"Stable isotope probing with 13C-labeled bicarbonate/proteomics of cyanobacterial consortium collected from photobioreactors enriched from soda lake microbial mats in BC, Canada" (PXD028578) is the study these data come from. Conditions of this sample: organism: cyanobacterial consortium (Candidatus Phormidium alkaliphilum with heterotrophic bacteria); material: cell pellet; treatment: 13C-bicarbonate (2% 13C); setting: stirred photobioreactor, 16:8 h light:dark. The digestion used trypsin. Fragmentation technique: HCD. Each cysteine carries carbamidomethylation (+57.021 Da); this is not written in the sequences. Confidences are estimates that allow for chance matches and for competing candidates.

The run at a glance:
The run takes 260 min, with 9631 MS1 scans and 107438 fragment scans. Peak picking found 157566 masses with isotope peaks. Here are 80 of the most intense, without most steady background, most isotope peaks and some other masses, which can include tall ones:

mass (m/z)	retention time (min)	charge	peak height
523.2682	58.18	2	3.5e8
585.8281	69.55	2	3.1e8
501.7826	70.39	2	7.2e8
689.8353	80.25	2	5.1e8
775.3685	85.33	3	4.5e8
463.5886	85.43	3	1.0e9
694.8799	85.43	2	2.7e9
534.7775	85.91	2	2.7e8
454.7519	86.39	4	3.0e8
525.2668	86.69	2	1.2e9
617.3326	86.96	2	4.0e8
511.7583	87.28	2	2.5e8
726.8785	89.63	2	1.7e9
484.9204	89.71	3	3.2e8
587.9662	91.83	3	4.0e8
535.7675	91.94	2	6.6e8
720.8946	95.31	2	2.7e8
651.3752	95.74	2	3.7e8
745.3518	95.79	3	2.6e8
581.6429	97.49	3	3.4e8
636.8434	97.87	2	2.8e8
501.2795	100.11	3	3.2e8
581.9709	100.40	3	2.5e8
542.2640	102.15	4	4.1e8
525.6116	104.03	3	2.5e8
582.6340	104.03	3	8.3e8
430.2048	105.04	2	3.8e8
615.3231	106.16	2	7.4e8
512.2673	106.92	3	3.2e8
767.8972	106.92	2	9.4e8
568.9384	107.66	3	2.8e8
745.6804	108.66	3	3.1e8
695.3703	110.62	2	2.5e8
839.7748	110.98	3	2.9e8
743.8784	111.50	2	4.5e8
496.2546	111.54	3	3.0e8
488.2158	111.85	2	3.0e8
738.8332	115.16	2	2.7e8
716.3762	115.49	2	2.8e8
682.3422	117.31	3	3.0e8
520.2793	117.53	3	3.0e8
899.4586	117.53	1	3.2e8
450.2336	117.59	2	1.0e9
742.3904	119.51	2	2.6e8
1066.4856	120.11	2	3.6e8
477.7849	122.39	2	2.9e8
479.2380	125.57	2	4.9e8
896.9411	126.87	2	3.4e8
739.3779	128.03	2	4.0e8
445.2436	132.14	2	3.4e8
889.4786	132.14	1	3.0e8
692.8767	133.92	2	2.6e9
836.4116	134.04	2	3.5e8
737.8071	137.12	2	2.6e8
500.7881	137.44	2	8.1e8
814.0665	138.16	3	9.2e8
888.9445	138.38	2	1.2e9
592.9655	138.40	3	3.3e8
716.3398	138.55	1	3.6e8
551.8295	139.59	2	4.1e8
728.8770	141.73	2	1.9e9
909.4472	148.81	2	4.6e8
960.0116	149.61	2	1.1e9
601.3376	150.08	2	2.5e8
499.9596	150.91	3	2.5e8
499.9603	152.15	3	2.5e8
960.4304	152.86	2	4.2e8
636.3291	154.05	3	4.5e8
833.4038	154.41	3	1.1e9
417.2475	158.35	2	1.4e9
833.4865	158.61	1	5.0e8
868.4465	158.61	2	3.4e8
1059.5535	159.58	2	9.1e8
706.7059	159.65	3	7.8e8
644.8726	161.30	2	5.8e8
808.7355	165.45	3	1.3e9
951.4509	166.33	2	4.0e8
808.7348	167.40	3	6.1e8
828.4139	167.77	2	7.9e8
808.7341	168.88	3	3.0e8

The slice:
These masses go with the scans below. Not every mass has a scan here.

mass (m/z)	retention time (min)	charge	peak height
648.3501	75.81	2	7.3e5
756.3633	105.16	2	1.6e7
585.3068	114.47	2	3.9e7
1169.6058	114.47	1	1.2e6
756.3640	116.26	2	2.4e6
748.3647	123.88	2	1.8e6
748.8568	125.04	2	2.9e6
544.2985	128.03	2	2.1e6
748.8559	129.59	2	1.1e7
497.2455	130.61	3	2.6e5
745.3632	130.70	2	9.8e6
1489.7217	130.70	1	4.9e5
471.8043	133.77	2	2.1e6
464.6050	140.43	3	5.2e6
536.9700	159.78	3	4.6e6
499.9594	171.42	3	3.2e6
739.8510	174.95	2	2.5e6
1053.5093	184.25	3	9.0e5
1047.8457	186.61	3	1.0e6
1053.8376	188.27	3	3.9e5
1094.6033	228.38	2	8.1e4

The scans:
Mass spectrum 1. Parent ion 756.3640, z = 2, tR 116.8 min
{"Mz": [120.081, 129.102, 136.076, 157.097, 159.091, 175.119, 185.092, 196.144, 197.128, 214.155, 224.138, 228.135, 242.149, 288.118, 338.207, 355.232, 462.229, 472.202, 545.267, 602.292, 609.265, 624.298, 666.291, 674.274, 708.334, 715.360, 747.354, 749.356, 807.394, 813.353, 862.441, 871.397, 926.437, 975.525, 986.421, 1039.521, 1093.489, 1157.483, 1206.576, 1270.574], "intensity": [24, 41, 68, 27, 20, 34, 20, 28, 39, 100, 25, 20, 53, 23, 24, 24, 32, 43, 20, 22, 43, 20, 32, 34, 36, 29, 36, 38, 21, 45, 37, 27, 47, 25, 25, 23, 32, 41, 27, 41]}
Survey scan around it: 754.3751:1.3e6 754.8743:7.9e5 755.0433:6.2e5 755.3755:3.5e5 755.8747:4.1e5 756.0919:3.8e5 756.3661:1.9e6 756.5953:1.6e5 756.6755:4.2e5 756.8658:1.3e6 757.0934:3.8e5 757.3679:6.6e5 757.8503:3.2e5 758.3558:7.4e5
Interpretation: QLLGNDYVM(+15.99)ASER - 99%
Interpreted peaks: 136.076 -> immonium Y, 175.119 -> y1, 214.155 -> a2, 224.138 -> b2-H2O, 242.149 -> b2, 288.118 -> int. ASE, 338.207 -> b3-NH3, 355.232 -> b3, 462.229 -> y4, 545.267 -> y5-CH4SO, 609.265 -> y5, 624.298 -> b6-NH3, 708.334 -> y6, 747.354 -> precursor-H2O^2, 807.394 -> y7-CH4SO, 871.397 -> y7, 986.421 -> y8, 1093.489 -> y10-CH4SO, 1157.483 -> y10, 1206.576 -> y11-CH4SO, 1270.574 -> y11

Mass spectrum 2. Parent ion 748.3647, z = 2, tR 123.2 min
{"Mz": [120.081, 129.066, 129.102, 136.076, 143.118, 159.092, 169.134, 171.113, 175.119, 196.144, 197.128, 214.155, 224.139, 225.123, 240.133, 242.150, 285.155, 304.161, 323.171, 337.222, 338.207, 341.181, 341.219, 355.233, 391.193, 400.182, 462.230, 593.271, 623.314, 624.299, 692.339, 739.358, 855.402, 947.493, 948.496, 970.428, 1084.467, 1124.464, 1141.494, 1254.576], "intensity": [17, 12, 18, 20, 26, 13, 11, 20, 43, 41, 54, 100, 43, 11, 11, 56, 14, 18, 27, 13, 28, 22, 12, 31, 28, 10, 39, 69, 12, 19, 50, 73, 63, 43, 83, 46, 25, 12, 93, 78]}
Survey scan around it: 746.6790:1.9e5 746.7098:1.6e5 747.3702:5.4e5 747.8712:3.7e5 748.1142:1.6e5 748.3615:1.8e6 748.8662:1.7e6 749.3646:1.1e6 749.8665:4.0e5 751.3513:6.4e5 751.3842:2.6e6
Against scan 1, the neutral mass is about 16.00 Da lighter. Recurring here: that scan's b2, b3, y1 and y4. Moved by the same mass: that scan's y5 to 593.271, y6 to 692.339, y7 to 855.402, y8 to 970.428, y10 to 1141.494.
Interpretation: QLLGNDYVMASER - 99%
Interpreted peaks: 136.076 -> immonium Y, 143.118 -> int. LG-CO, 171.113 -> int. LG, 175.119 -> y1, 214.155 -> a2, 224.139 -> b2-H2O, 225.123 -> b2-NH3, 242.150 -> b2, 285.155 -> int. LGN, 304.161 -> y2, 337.222 -> b3-H2O, 338.207 -> b3-NH3, 355.233 -> b3, 391.193 -> y3, 400.182 -> int. LGND, 462.230 -> y4, 593.271 -> y5, 623.314 -> b6-H2O, 624.299 -> b6-NH3, 692.339 -> y6, 739.358 -> precursor-H2O^2, 855.402 -> y7, 970.428 -> y8, 1084.467 -> y9, 1124.464 -> y10-NH3, 1141.494 -> y10, 1254.576 -> y11

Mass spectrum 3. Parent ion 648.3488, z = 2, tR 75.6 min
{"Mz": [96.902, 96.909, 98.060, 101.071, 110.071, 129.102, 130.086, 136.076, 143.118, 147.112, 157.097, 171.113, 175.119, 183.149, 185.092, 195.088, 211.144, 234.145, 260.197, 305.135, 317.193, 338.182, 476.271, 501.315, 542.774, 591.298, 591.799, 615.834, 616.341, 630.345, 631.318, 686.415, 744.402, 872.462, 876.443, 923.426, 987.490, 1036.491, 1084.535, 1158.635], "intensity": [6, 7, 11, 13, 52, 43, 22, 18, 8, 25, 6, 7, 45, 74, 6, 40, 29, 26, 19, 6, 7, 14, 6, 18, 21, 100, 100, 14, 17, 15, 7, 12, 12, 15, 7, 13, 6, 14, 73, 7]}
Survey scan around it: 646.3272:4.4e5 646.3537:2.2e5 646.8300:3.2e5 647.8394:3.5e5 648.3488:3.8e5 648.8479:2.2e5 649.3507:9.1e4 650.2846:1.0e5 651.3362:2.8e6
Interpretation: HGQTVSPSEILK - 95%
Interpreted peaks: 101.071 -> immonium Q, 110.071 -> immonium H, 129.102 -> y1-H2O, 130.086 -> y1-NH3, 147.112 -> y1, 195.088 -> b2, 260.197 -> y2, 305.135 -> b3-H2O, 686.415 -> y6, 923.426 -> b9, 1036.491 -> b10, 1158.635 -> y11
Looks chimeric with: LPPDQQDAIAAR/2 at m/z 647.84, with 175.119 -> y1, 211.144 -> b2, 317.193 -> y3, 501.315 -> y5, 616.341 -> y6, 744.402 -> y7, 872.462 -> y8, 987.490 -> y9, 1084.535 -> y10

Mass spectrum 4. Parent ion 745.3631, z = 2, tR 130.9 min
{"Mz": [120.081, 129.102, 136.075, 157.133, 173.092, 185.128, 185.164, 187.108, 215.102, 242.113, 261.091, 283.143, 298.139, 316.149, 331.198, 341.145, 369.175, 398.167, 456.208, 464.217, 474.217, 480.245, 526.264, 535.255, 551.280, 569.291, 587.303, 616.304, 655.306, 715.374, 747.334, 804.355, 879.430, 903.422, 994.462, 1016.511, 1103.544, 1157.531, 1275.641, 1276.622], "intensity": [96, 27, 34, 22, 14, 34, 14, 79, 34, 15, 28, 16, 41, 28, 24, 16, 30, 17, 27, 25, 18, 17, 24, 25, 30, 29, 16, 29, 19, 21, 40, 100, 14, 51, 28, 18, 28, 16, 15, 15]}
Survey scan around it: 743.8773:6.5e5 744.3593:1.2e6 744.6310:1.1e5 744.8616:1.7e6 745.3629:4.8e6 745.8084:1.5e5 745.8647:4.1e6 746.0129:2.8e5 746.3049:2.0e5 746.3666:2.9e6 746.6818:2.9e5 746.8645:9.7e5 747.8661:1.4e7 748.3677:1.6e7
Interpretation: DVTASLVGPDAGKEM - 99%
Interpreted peaks: 173.092 -> int. TA, 187.108 -> a2, 215.102 -> b2, 261.091 -> y2-H2O, 298.139 -> b3-H2O, 316.149 -> b3, 341.145 -> int. GPDA, 369.175 -> b4-H2O, 456.208 -> b5-H2O, 464.217 -> y4, 474.217 -> b5, 535.255 -> y5, 569.291 -> b6-H2O, 587.303 -> b6, 747.334 -> y7, 804.355 -> y8, 903.422 -> y9, 1016.511 -> y10, 1103.544 -> y11

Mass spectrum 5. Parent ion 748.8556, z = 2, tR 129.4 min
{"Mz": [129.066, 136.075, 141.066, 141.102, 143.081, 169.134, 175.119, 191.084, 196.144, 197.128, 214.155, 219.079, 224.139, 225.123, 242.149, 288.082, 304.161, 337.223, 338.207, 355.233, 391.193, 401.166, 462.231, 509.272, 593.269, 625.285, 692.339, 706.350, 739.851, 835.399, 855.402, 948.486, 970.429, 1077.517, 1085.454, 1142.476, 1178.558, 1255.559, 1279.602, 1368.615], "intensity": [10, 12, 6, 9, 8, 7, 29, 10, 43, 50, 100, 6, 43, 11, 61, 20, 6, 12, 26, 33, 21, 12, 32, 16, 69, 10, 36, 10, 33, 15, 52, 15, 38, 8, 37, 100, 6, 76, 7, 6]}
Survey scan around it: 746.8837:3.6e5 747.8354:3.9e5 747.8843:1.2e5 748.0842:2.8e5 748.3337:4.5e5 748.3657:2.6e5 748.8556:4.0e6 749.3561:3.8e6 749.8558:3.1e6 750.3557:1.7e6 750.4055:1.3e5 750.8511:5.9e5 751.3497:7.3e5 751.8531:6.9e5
Compared with scan 2, this peptide measures about 0.98 Da heavier. Shared peaks include scan 2's y1, y2, y3, y4, y5, y6, y7 and y8. Shifted by that mass: scan 2's y9 to 1085.454, y10 to 1142.476, y11 to 1255.559.
Interpretation: QLLGN(+0.98)DYVMASER - 99%
Interpreted peaks: 136.075 -> immonium Y, 175.119 -> y1, 214.155 -> a2, 224.139 -> b2-H2O, 225.123 -> b2-NH3, 242.149 -> b2, 288.082 -> int. GN(+0.98)D, 304.161 -> y2, 337.223 -> b3-H2O, 338.207 -> b3-NH3, 355.233 -> b3, 391.193 -> y3, 401.166 -> int. LGN(+0.98)D, 462.231 -> y4, 509.272 -> b5-H2O, 593.269 -> y5, 625.285 -> b6-NH3, 692.339 -> y6, 739.851 -> precursor-H2O^2, 855.402 -> y7, 970.429 -> y8, 1085.454 -> y9, 1142.476 -> y10, 1255.559 -> y11

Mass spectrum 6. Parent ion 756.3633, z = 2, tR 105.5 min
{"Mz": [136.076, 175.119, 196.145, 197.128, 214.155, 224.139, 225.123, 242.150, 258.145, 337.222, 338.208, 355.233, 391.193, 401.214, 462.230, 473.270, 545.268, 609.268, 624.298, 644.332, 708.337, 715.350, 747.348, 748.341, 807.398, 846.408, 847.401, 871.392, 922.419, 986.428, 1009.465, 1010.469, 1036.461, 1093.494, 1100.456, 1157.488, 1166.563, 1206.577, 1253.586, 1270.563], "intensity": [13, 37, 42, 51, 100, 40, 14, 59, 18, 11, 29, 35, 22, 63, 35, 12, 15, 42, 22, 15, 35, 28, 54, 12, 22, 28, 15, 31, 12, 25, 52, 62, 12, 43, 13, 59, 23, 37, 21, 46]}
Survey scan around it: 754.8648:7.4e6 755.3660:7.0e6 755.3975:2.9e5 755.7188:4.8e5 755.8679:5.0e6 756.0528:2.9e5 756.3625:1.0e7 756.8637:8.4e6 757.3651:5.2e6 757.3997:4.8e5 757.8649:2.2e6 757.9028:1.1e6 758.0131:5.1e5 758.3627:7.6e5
Same precursor as scan 1, but 11 min earlier. Recurring here: that scan's y1, y4, y5, y6, y7, y8, y10 and y11.
Interpretation: QLLGNDYVM(+15.99)ASER - 99%
Interpreted peaks: 136.076 -> immonium Y, 175.119 -> y1, 214.155 -> a2, 224.139 -> b2-H2O, 225.123 -> b2-NH3, 242.150 -> b2, 337.222 -> b3-H2O, 338.208 -> b3-NH3, 355.233 -> b3, 391.193 -> y3, 462.230 -> y4, 545.268 -> y5-CH4SO, 609.268 -> y5, 624.298 -> b6-NH3, 644.332 -> y6-CH4SO, 708.337 -> y6, 747.348 -> precursor-H2O^2, 807.398 -> y7-CH4SO, 871.392 -> y7, 922.419 -> y8-CH4SO, 986.428 -> y8, 1036.461 -> y9-CH4SO, 1093.494 -> y10-CH4SO, 1100.456 -> y9, 1157.488 -> y10, 1206.577 -> y11-CH4SO, 1270.563 -> y11

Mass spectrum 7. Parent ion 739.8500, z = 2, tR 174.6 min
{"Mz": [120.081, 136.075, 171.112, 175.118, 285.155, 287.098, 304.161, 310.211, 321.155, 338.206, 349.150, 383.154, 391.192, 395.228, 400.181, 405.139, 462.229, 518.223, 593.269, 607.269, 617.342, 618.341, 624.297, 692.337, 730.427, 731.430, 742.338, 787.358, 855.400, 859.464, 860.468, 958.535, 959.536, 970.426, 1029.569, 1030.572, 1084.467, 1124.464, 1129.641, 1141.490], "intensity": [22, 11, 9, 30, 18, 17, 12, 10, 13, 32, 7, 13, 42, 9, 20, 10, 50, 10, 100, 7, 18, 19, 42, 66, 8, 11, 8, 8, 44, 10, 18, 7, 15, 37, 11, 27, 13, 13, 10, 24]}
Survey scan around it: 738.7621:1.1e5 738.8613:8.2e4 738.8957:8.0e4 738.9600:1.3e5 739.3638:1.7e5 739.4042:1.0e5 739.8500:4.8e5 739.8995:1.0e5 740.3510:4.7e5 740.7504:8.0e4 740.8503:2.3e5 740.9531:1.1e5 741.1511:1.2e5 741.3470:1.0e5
Compared with scan 2, the neutral mass is about 17.03 Da lighter. Recurring here: scan 2's y3, y4, y5, y6, y7, y8, y9 and y10. Moved by the same mass: that scan's b3 to 338.206.
Interpretation: (-17.03)-QLLGNDYVMASER - 99%
Interpreted peaks: 136.075 -> immonium Y, 171.112 -> int. LG, 175.118 -> y1, 285.155 -> int. LGN, 287.098 -> int. GND, 304.161 -> y2, 310.211 -> a3, 338.206 -> b3, 391.192 -> y3, 395.228 -> b4, 400.181 -> int. LGND, 462.229 -> y4, 593.269 -> y5, 607.269 -> b6-NH3, 624.297 -> b6, 692.337 -> y6, 787.358 -> b7, 855.400 -> y7, 970.426 -> y8, 1084.467 -> y9, 1124.464 -> y10-NH3, 1141.490 -> y10
Looks chimeric with: GSGFVAVEIPFTPR/2 at m/z 738.90, with 349.150 -> b4, 617.342 -> y5, 730.427 -> y6, 859.464 -> y7, 958.535 -> y8, 1029.569 -> y9

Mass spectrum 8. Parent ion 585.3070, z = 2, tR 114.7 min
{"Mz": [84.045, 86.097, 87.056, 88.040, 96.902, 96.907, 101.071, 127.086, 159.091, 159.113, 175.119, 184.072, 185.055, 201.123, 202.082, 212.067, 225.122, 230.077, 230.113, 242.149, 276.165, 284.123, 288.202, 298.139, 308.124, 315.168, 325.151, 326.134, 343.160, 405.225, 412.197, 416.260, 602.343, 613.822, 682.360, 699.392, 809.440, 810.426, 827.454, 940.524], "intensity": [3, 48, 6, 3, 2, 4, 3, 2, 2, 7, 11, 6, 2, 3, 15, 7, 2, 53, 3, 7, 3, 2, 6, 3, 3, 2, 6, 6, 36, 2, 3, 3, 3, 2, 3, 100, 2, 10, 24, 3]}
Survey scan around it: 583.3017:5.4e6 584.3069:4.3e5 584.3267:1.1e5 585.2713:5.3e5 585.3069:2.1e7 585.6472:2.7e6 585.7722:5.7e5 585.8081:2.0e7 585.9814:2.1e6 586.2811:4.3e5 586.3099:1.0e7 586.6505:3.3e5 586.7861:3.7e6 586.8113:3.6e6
Interpretation: NDIQPWQLR - 99%
Interpreted peaks: 84.045 -> immonium Q-NH3, 86.097 -> immonium L/I, 87.056 -> a1, 88.040 -> immonium D, 101.071 -> immonium Q, 159.091 -> immonium W, 175.119 -> y1, 202.082 -> a2, 212.067 -> b2-H2O, 230.077 -> b2, 242.149 -> int. IQ, 288.202 -> y2, 315.168 -> a3, 325.151 -> b3-H2O, 326.134 -> b3-NH3, 343.160 -> b3, 412.197 -> int. QPW, 416.260 -> y3, 602.343 -> y4, 682.360 -> y5-NH3, 699.392 -> y5, 810.426 -> y6-NH3, 827.454 -> y6

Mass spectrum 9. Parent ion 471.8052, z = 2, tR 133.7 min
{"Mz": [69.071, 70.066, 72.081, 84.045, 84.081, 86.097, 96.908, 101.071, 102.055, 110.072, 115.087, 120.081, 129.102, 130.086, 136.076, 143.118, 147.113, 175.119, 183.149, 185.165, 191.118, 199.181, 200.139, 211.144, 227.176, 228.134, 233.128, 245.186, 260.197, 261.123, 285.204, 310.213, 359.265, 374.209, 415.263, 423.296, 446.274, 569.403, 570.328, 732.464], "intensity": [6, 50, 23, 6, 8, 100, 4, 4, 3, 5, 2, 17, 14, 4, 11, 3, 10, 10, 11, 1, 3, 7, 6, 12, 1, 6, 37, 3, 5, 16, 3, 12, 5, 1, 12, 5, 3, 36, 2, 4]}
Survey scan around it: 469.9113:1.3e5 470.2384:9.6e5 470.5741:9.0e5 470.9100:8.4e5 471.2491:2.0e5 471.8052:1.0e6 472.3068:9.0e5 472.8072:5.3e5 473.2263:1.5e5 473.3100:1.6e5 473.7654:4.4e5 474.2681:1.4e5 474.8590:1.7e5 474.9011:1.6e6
Interpretation: IPYPIVLK - 99%
Interpreted peaks: 70.066 -> immonium P, 72.081 -> immonium V, 84.081 -> immonium K-NH3, 86.097 -> immonium L/I, 129.102 -> y1-H2O, 130.086 -> y1-NH3, 136.076 -> immonium Y, 147.113 -> y1, 183.149 -> a2, 211.144 -> b2, 233.128 -> int. PY-CO, 260.197 -> y2, 261.123 -> int. PY, 285.204 -> y5^2, 310.213 -> int. PIV, 359.265 -> y3, 374.209 -> b3, 415.263 -> y7^2, 423.296 -> int. PIVL, 569.403 -> y5, 570.328 -> int. PYPIV, 732.464 -> y6

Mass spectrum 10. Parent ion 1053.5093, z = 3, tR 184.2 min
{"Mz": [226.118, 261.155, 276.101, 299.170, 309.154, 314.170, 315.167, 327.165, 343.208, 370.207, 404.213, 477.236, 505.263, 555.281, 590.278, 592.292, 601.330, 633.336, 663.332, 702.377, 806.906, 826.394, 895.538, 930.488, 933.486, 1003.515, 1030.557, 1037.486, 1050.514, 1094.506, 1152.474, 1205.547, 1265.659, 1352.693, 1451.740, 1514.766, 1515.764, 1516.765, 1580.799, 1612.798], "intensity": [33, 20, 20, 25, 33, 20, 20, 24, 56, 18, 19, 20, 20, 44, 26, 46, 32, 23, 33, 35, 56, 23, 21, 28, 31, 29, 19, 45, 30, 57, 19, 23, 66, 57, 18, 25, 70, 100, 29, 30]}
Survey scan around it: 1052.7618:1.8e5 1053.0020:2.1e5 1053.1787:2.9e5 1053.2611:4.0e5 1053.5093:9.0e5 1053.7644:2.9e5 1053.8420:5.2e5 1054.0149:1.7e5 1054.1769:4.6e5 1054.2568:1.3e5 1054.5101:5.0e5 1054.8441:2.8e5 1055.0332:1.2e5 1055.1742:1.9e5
Interpretation: M(+15.99)GADNGMLAFEPQTVQ(+0.98)VSPGDTVHWVINK - 55% / MGADNGM(+15.99)LAFEPQTVQ(+0.98)VSPGDTVHWVINK - 15% / M(+15.99)GADNGMLAFEPQTVQVSPGDTVHWVINK via the M+1 peak - 10%
Interpreted peaks (best match): 261.155 -> y2, 276.101 -> b3, 633.336 -> y11^2, 1003.515 -> y18^2, 1265.659 -> y11, 1352.693 -> y12, 1580.799 -> y14

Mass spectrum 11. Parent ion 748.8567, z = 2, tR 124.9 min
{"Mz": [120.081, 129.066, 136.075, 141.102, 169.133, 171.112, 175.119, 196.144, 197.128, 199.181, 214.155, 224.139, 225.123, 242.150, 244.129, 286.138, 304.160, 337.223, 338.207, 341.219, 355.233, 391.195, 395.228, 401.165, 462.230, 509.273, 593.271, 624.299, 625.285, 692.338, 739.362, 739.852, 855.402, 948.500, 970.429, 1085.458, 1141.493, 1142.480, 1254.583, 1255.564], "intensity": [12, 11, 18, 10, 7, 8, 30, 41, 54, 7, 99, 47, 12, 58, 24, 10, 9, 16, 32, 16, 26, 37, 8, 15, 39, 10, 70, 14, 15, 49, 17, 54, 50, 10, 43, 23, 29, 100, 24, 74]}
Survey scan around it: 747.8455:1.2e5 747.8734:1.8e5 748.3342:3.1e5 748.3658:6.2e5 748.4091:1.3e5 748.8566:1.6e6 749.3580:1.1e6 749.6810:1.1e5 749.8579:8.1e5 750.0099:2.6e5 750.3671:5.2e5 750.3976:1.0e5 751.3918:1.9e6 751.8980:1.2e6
Same precursor as scan 5, but 4 min earlier. Recurring here: scan 5's y4, y5, y6, y7, y8, y9, y10 and y11.
Interpretation: QLLGN(+0.98)DYVMASER - 99%
Interpreted peaks: 136.075 -> immonium Y, 171.112 -> int. LG, 175.119 -> y1, 214.155 -> a2, 224.139 -> b2-H2O, 225.123 -> b2-NH3, 242.150 -> b2, 286.138 -> int. LGN(+0.98), 304.160 -> y2, 337.223 -> b3-H2O, 338.207 -> b3-NH3, 355.233 -> b3, 391.195 -> y3, 395.228 -> b4-NH3, 401.165 -> int. LGN(+0.98)D, 462.230 -> y4, 509.273 -> b5-H2O, 593.271 -> y5, 624.299 -> b6-H2O, 625.285 -> b6-NH3, 692.338 -> y6, 739.852 -> precursor-H2O^2, 855.402 -> y7, 970.429 -> y8, 1085.458 -> y9, 1142.480 -> y10, 1255.564 -> y11

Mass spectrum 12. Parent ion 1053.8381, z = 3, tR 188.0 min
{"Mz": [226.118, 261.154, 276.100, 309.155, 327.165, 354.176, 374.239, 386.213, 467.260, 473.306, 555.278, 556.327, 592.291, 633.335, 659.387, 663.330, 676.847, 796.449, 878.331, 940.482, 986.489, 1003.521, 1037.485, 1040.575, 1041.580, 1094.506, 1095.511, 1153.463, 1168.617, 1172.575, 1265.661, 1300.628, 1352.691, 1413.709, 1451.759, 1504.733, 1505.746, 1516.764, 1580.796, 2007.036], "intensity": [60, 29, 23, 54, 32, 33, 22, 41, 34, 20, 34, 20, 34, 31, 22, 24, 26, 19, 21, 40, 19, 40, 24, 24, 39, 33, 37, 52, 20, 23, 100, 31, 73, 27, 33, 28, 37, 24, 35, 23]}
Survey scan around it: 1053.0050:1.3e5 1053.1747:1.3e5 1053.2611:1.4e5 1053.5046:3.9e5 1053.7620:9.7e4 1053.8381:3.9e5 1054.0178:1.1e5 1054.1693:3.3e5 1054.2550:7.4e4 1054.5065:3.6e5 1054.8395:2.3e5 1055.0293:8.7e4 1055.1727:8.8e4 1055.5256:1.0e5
Interpretation: M(+15.99)GADNGMLAFEPQTVQ(+0.98)VSPGDTVHWVINK via the M+1 peak - 85%
Interpreted peaks: 226.118 -> int. PQ, 261.154 -> y2, 276.100 -> b3, 309.155 -> int. PQT-H2O, 327.165 -> int. PQT, 374.239 -> y3, 473.306 -> y4, 555.278 -> int. PQTVQ(+0.98), 633.335 -> y11^2, 659.387 -> y5, 676.847 -> y12^2, 796.449 -> y6, 1003.521 -> y18^2, 1153.463 -> b11, 1168.617 -> y10, 1265.661 -> y11, 1352.691 -> y12, 1451.759 -> y13, 1580.796 -> y14

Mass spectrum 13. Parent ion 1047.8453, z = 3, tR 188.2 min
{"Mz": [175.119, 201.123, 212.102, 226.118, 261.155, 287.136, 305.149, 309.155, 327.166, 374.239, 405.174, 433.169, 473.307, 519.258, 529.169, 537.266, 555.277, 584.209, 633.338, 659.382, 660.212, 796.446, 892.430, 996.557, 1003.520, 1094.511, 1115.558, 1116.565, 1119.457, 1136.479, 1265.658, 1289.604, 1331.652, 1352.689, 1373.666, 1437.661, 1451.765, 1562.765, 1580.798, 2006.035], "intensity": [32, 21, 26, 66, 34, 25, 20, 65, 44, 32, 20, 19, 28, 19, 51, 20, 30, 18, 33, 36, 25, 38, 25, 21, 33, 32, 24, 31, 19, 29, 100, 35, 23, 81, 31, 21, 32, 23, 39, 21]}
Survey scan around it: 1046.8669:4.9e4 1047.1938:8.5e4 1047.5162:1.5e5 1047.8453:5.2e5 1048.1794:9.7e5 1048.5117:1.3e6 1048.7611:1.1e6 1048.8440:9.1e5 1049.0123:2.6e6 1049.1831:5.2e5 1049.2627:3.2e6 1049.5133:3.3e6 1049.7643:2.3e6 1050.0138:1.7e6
Interpretation: MGADNGMLAFEPQTVQVSPGDTVHWVINK - 90%
Interpreted peaks: 201.123 -> int. TV, 226.118 -> int. PQ, 261.155 -> y2, 309.155 -> int. PQT-H2O, 327.166 -> int. PQT, 374.239 -> y3, 473.307 -> y4, 529.169 -> b6-NH3, 633.338 -> y11^2, 659.382 -> y5, 660.212 -> b7-NH3, 796.446 -> y6, 996.557 -> y8, 1119.457 -> b11-H2O, 1265.658 -> y11, 1352.689 -> y12, 1451.765 -> y13

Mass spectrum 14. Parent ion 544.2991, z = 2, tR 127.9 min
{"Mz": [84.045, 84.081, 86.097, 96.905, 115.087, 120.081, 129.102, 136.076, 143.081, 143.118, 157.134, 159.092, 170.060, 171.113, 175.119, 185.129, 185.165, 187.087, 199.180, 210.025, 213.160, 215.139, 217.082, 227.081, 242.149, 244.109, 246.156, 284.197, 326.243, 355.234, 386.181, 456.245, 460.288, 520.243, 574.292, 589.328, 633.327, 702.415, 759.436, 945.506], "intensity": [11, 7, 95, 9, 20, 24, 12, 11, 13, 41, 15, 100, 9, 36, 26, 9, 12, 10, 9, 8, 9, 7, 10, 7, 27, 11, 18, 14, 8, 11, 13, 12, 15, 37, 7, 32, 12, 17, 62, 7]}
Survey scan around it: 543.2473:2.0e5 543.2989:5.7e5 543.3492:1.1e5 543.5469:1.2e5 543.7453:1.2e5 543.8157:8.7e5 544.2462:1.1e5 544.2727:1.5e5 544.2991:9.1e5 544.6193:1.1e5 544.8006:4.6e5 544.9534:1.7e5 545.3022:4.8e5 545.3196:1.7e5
Interpretation: AAWGIETLAR - 99%
Interpreted peaks: 84.045 -> immonium E-H2O, 86.097 -> immonium L/I, 115.087 -> a2, 143.081 -> b2, 143.118 -> int. GI-CO, 157.134 -> int. LA-CO, 159.092 -> immonium W, 171.113 -> int. GI, 175.119 -> y1, 185.129 -> int. LA, 215.139 -> int. TL, 244.109 -> int. WG, 246.156 -> y2, 386.181 -> b4, 460.288 -> y4, 589.328 -> y5, 702.415 -> y6, 759.436 -> y7, 945.506 -> y8

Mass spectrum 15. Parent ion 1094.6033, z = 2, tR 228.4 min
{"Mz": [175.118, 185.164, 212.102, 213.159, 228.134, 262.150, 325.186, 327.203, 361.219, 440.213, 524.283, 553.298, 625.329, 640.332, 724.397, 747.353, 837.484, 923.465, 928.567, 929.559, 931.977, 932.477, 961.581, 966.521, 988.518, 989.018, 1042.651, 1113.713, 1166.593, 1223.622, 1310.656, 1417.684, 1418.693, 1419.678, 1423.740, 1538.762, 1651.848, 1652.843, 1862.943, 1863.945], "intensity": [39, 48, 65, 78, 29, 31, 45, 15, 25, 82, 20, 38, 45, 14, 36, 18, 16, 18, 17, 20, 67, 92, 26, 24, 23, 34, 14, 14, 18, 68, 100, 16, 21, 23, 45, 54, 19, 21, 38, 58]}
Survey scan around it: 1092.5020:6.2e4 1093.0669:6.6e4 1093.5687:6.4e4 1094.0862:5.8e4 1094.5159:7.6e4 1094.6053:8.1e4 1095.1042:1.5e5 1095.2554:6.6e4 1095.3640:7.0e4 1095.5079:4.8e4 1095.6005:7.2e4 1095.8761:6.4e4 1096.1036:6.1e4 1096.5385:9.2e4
Interpretation: unidentified

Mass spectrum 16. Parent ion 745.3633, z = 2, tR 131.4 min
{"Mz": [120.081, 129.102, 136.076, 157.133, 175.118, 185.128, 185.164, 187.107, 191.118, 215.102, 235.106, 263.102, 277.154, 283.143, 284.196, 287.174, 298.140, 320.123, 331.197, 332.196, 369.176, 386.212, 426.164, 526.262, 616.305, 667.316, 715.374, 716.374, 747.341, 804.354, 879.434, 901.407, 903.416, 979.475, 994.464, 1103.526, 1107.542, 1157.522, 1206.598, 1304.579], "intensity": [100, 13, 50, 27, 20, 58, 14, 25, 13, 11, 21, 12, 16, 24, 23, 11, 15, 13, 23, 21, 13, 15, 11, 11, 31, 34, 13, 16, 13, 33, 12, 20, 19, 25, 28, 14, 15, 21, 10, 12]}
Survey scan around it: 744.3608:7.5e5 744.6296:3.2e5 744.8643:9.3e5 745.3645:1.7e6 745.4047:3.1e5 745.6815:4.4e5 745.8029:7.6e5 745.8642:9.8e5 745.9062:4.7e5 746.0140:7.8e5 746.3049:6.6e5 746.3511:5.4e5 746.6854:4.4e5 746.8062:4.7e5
The same precursor as scan 4. Shared peaks include that scan's b2, y7, y8, y9 and y11.
Interpretation: DVTASLVGPDAGKEM - 90%
Interpreted peaks: 187.107 -> a2, 215.102 -> b2, 298.140 -> b3-H2O, 369.176 -> b4-H2O, 747.341 -> y7, 804.354 -> y8, 903.416 -> y9, 1103.526 -> y11

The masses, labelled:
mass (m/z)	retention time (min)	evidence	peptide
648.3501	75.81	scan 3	HGQTVSPSEILK
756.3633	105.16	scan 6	QLLGNDYVM(+15.99)ASER
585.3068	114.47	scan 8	NDIQPWQLR
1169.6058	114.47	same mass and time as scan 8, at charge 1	NDIQPWQLR
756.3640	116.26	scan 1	QLLGNDYVM(+15.99)ASER
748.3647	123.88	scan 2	QLLGNDYVMASER
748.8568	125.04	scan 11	QLLGN(+0.98)DYVMASER
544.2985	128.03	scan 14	AAWGIETLAR
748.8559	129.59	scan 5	QLLGN(+0.98)DYVMASER
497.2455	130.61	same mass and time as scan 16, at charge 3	DVTASLVGPDAGKEM
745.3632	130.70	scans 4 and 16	DVTASLVGPDAGKEM
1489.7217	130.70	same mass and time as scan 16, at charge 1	DVTASLVGPDAGKEM
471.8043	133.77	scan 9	IPYPIVLK
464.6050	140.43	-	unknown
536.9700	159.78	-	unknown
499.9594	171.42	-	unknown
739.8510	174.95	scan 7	(-17.03)-QLLGNDYVMASER
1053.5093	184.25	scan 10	M(+15.99)GADNGMLAFEPQTVQ(+0.98)VSPGDTVHWVINK (modification uncertain)
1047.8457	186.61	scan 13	MGADNGMLAFEPQTVQVSPGDTVHWVINK
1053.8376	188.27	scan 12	M(+15.99)GADNGMLAFEPQTVQ(+0.98)VSPGDTVHWVINK via the M+1 peak
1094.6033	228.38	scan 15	unknown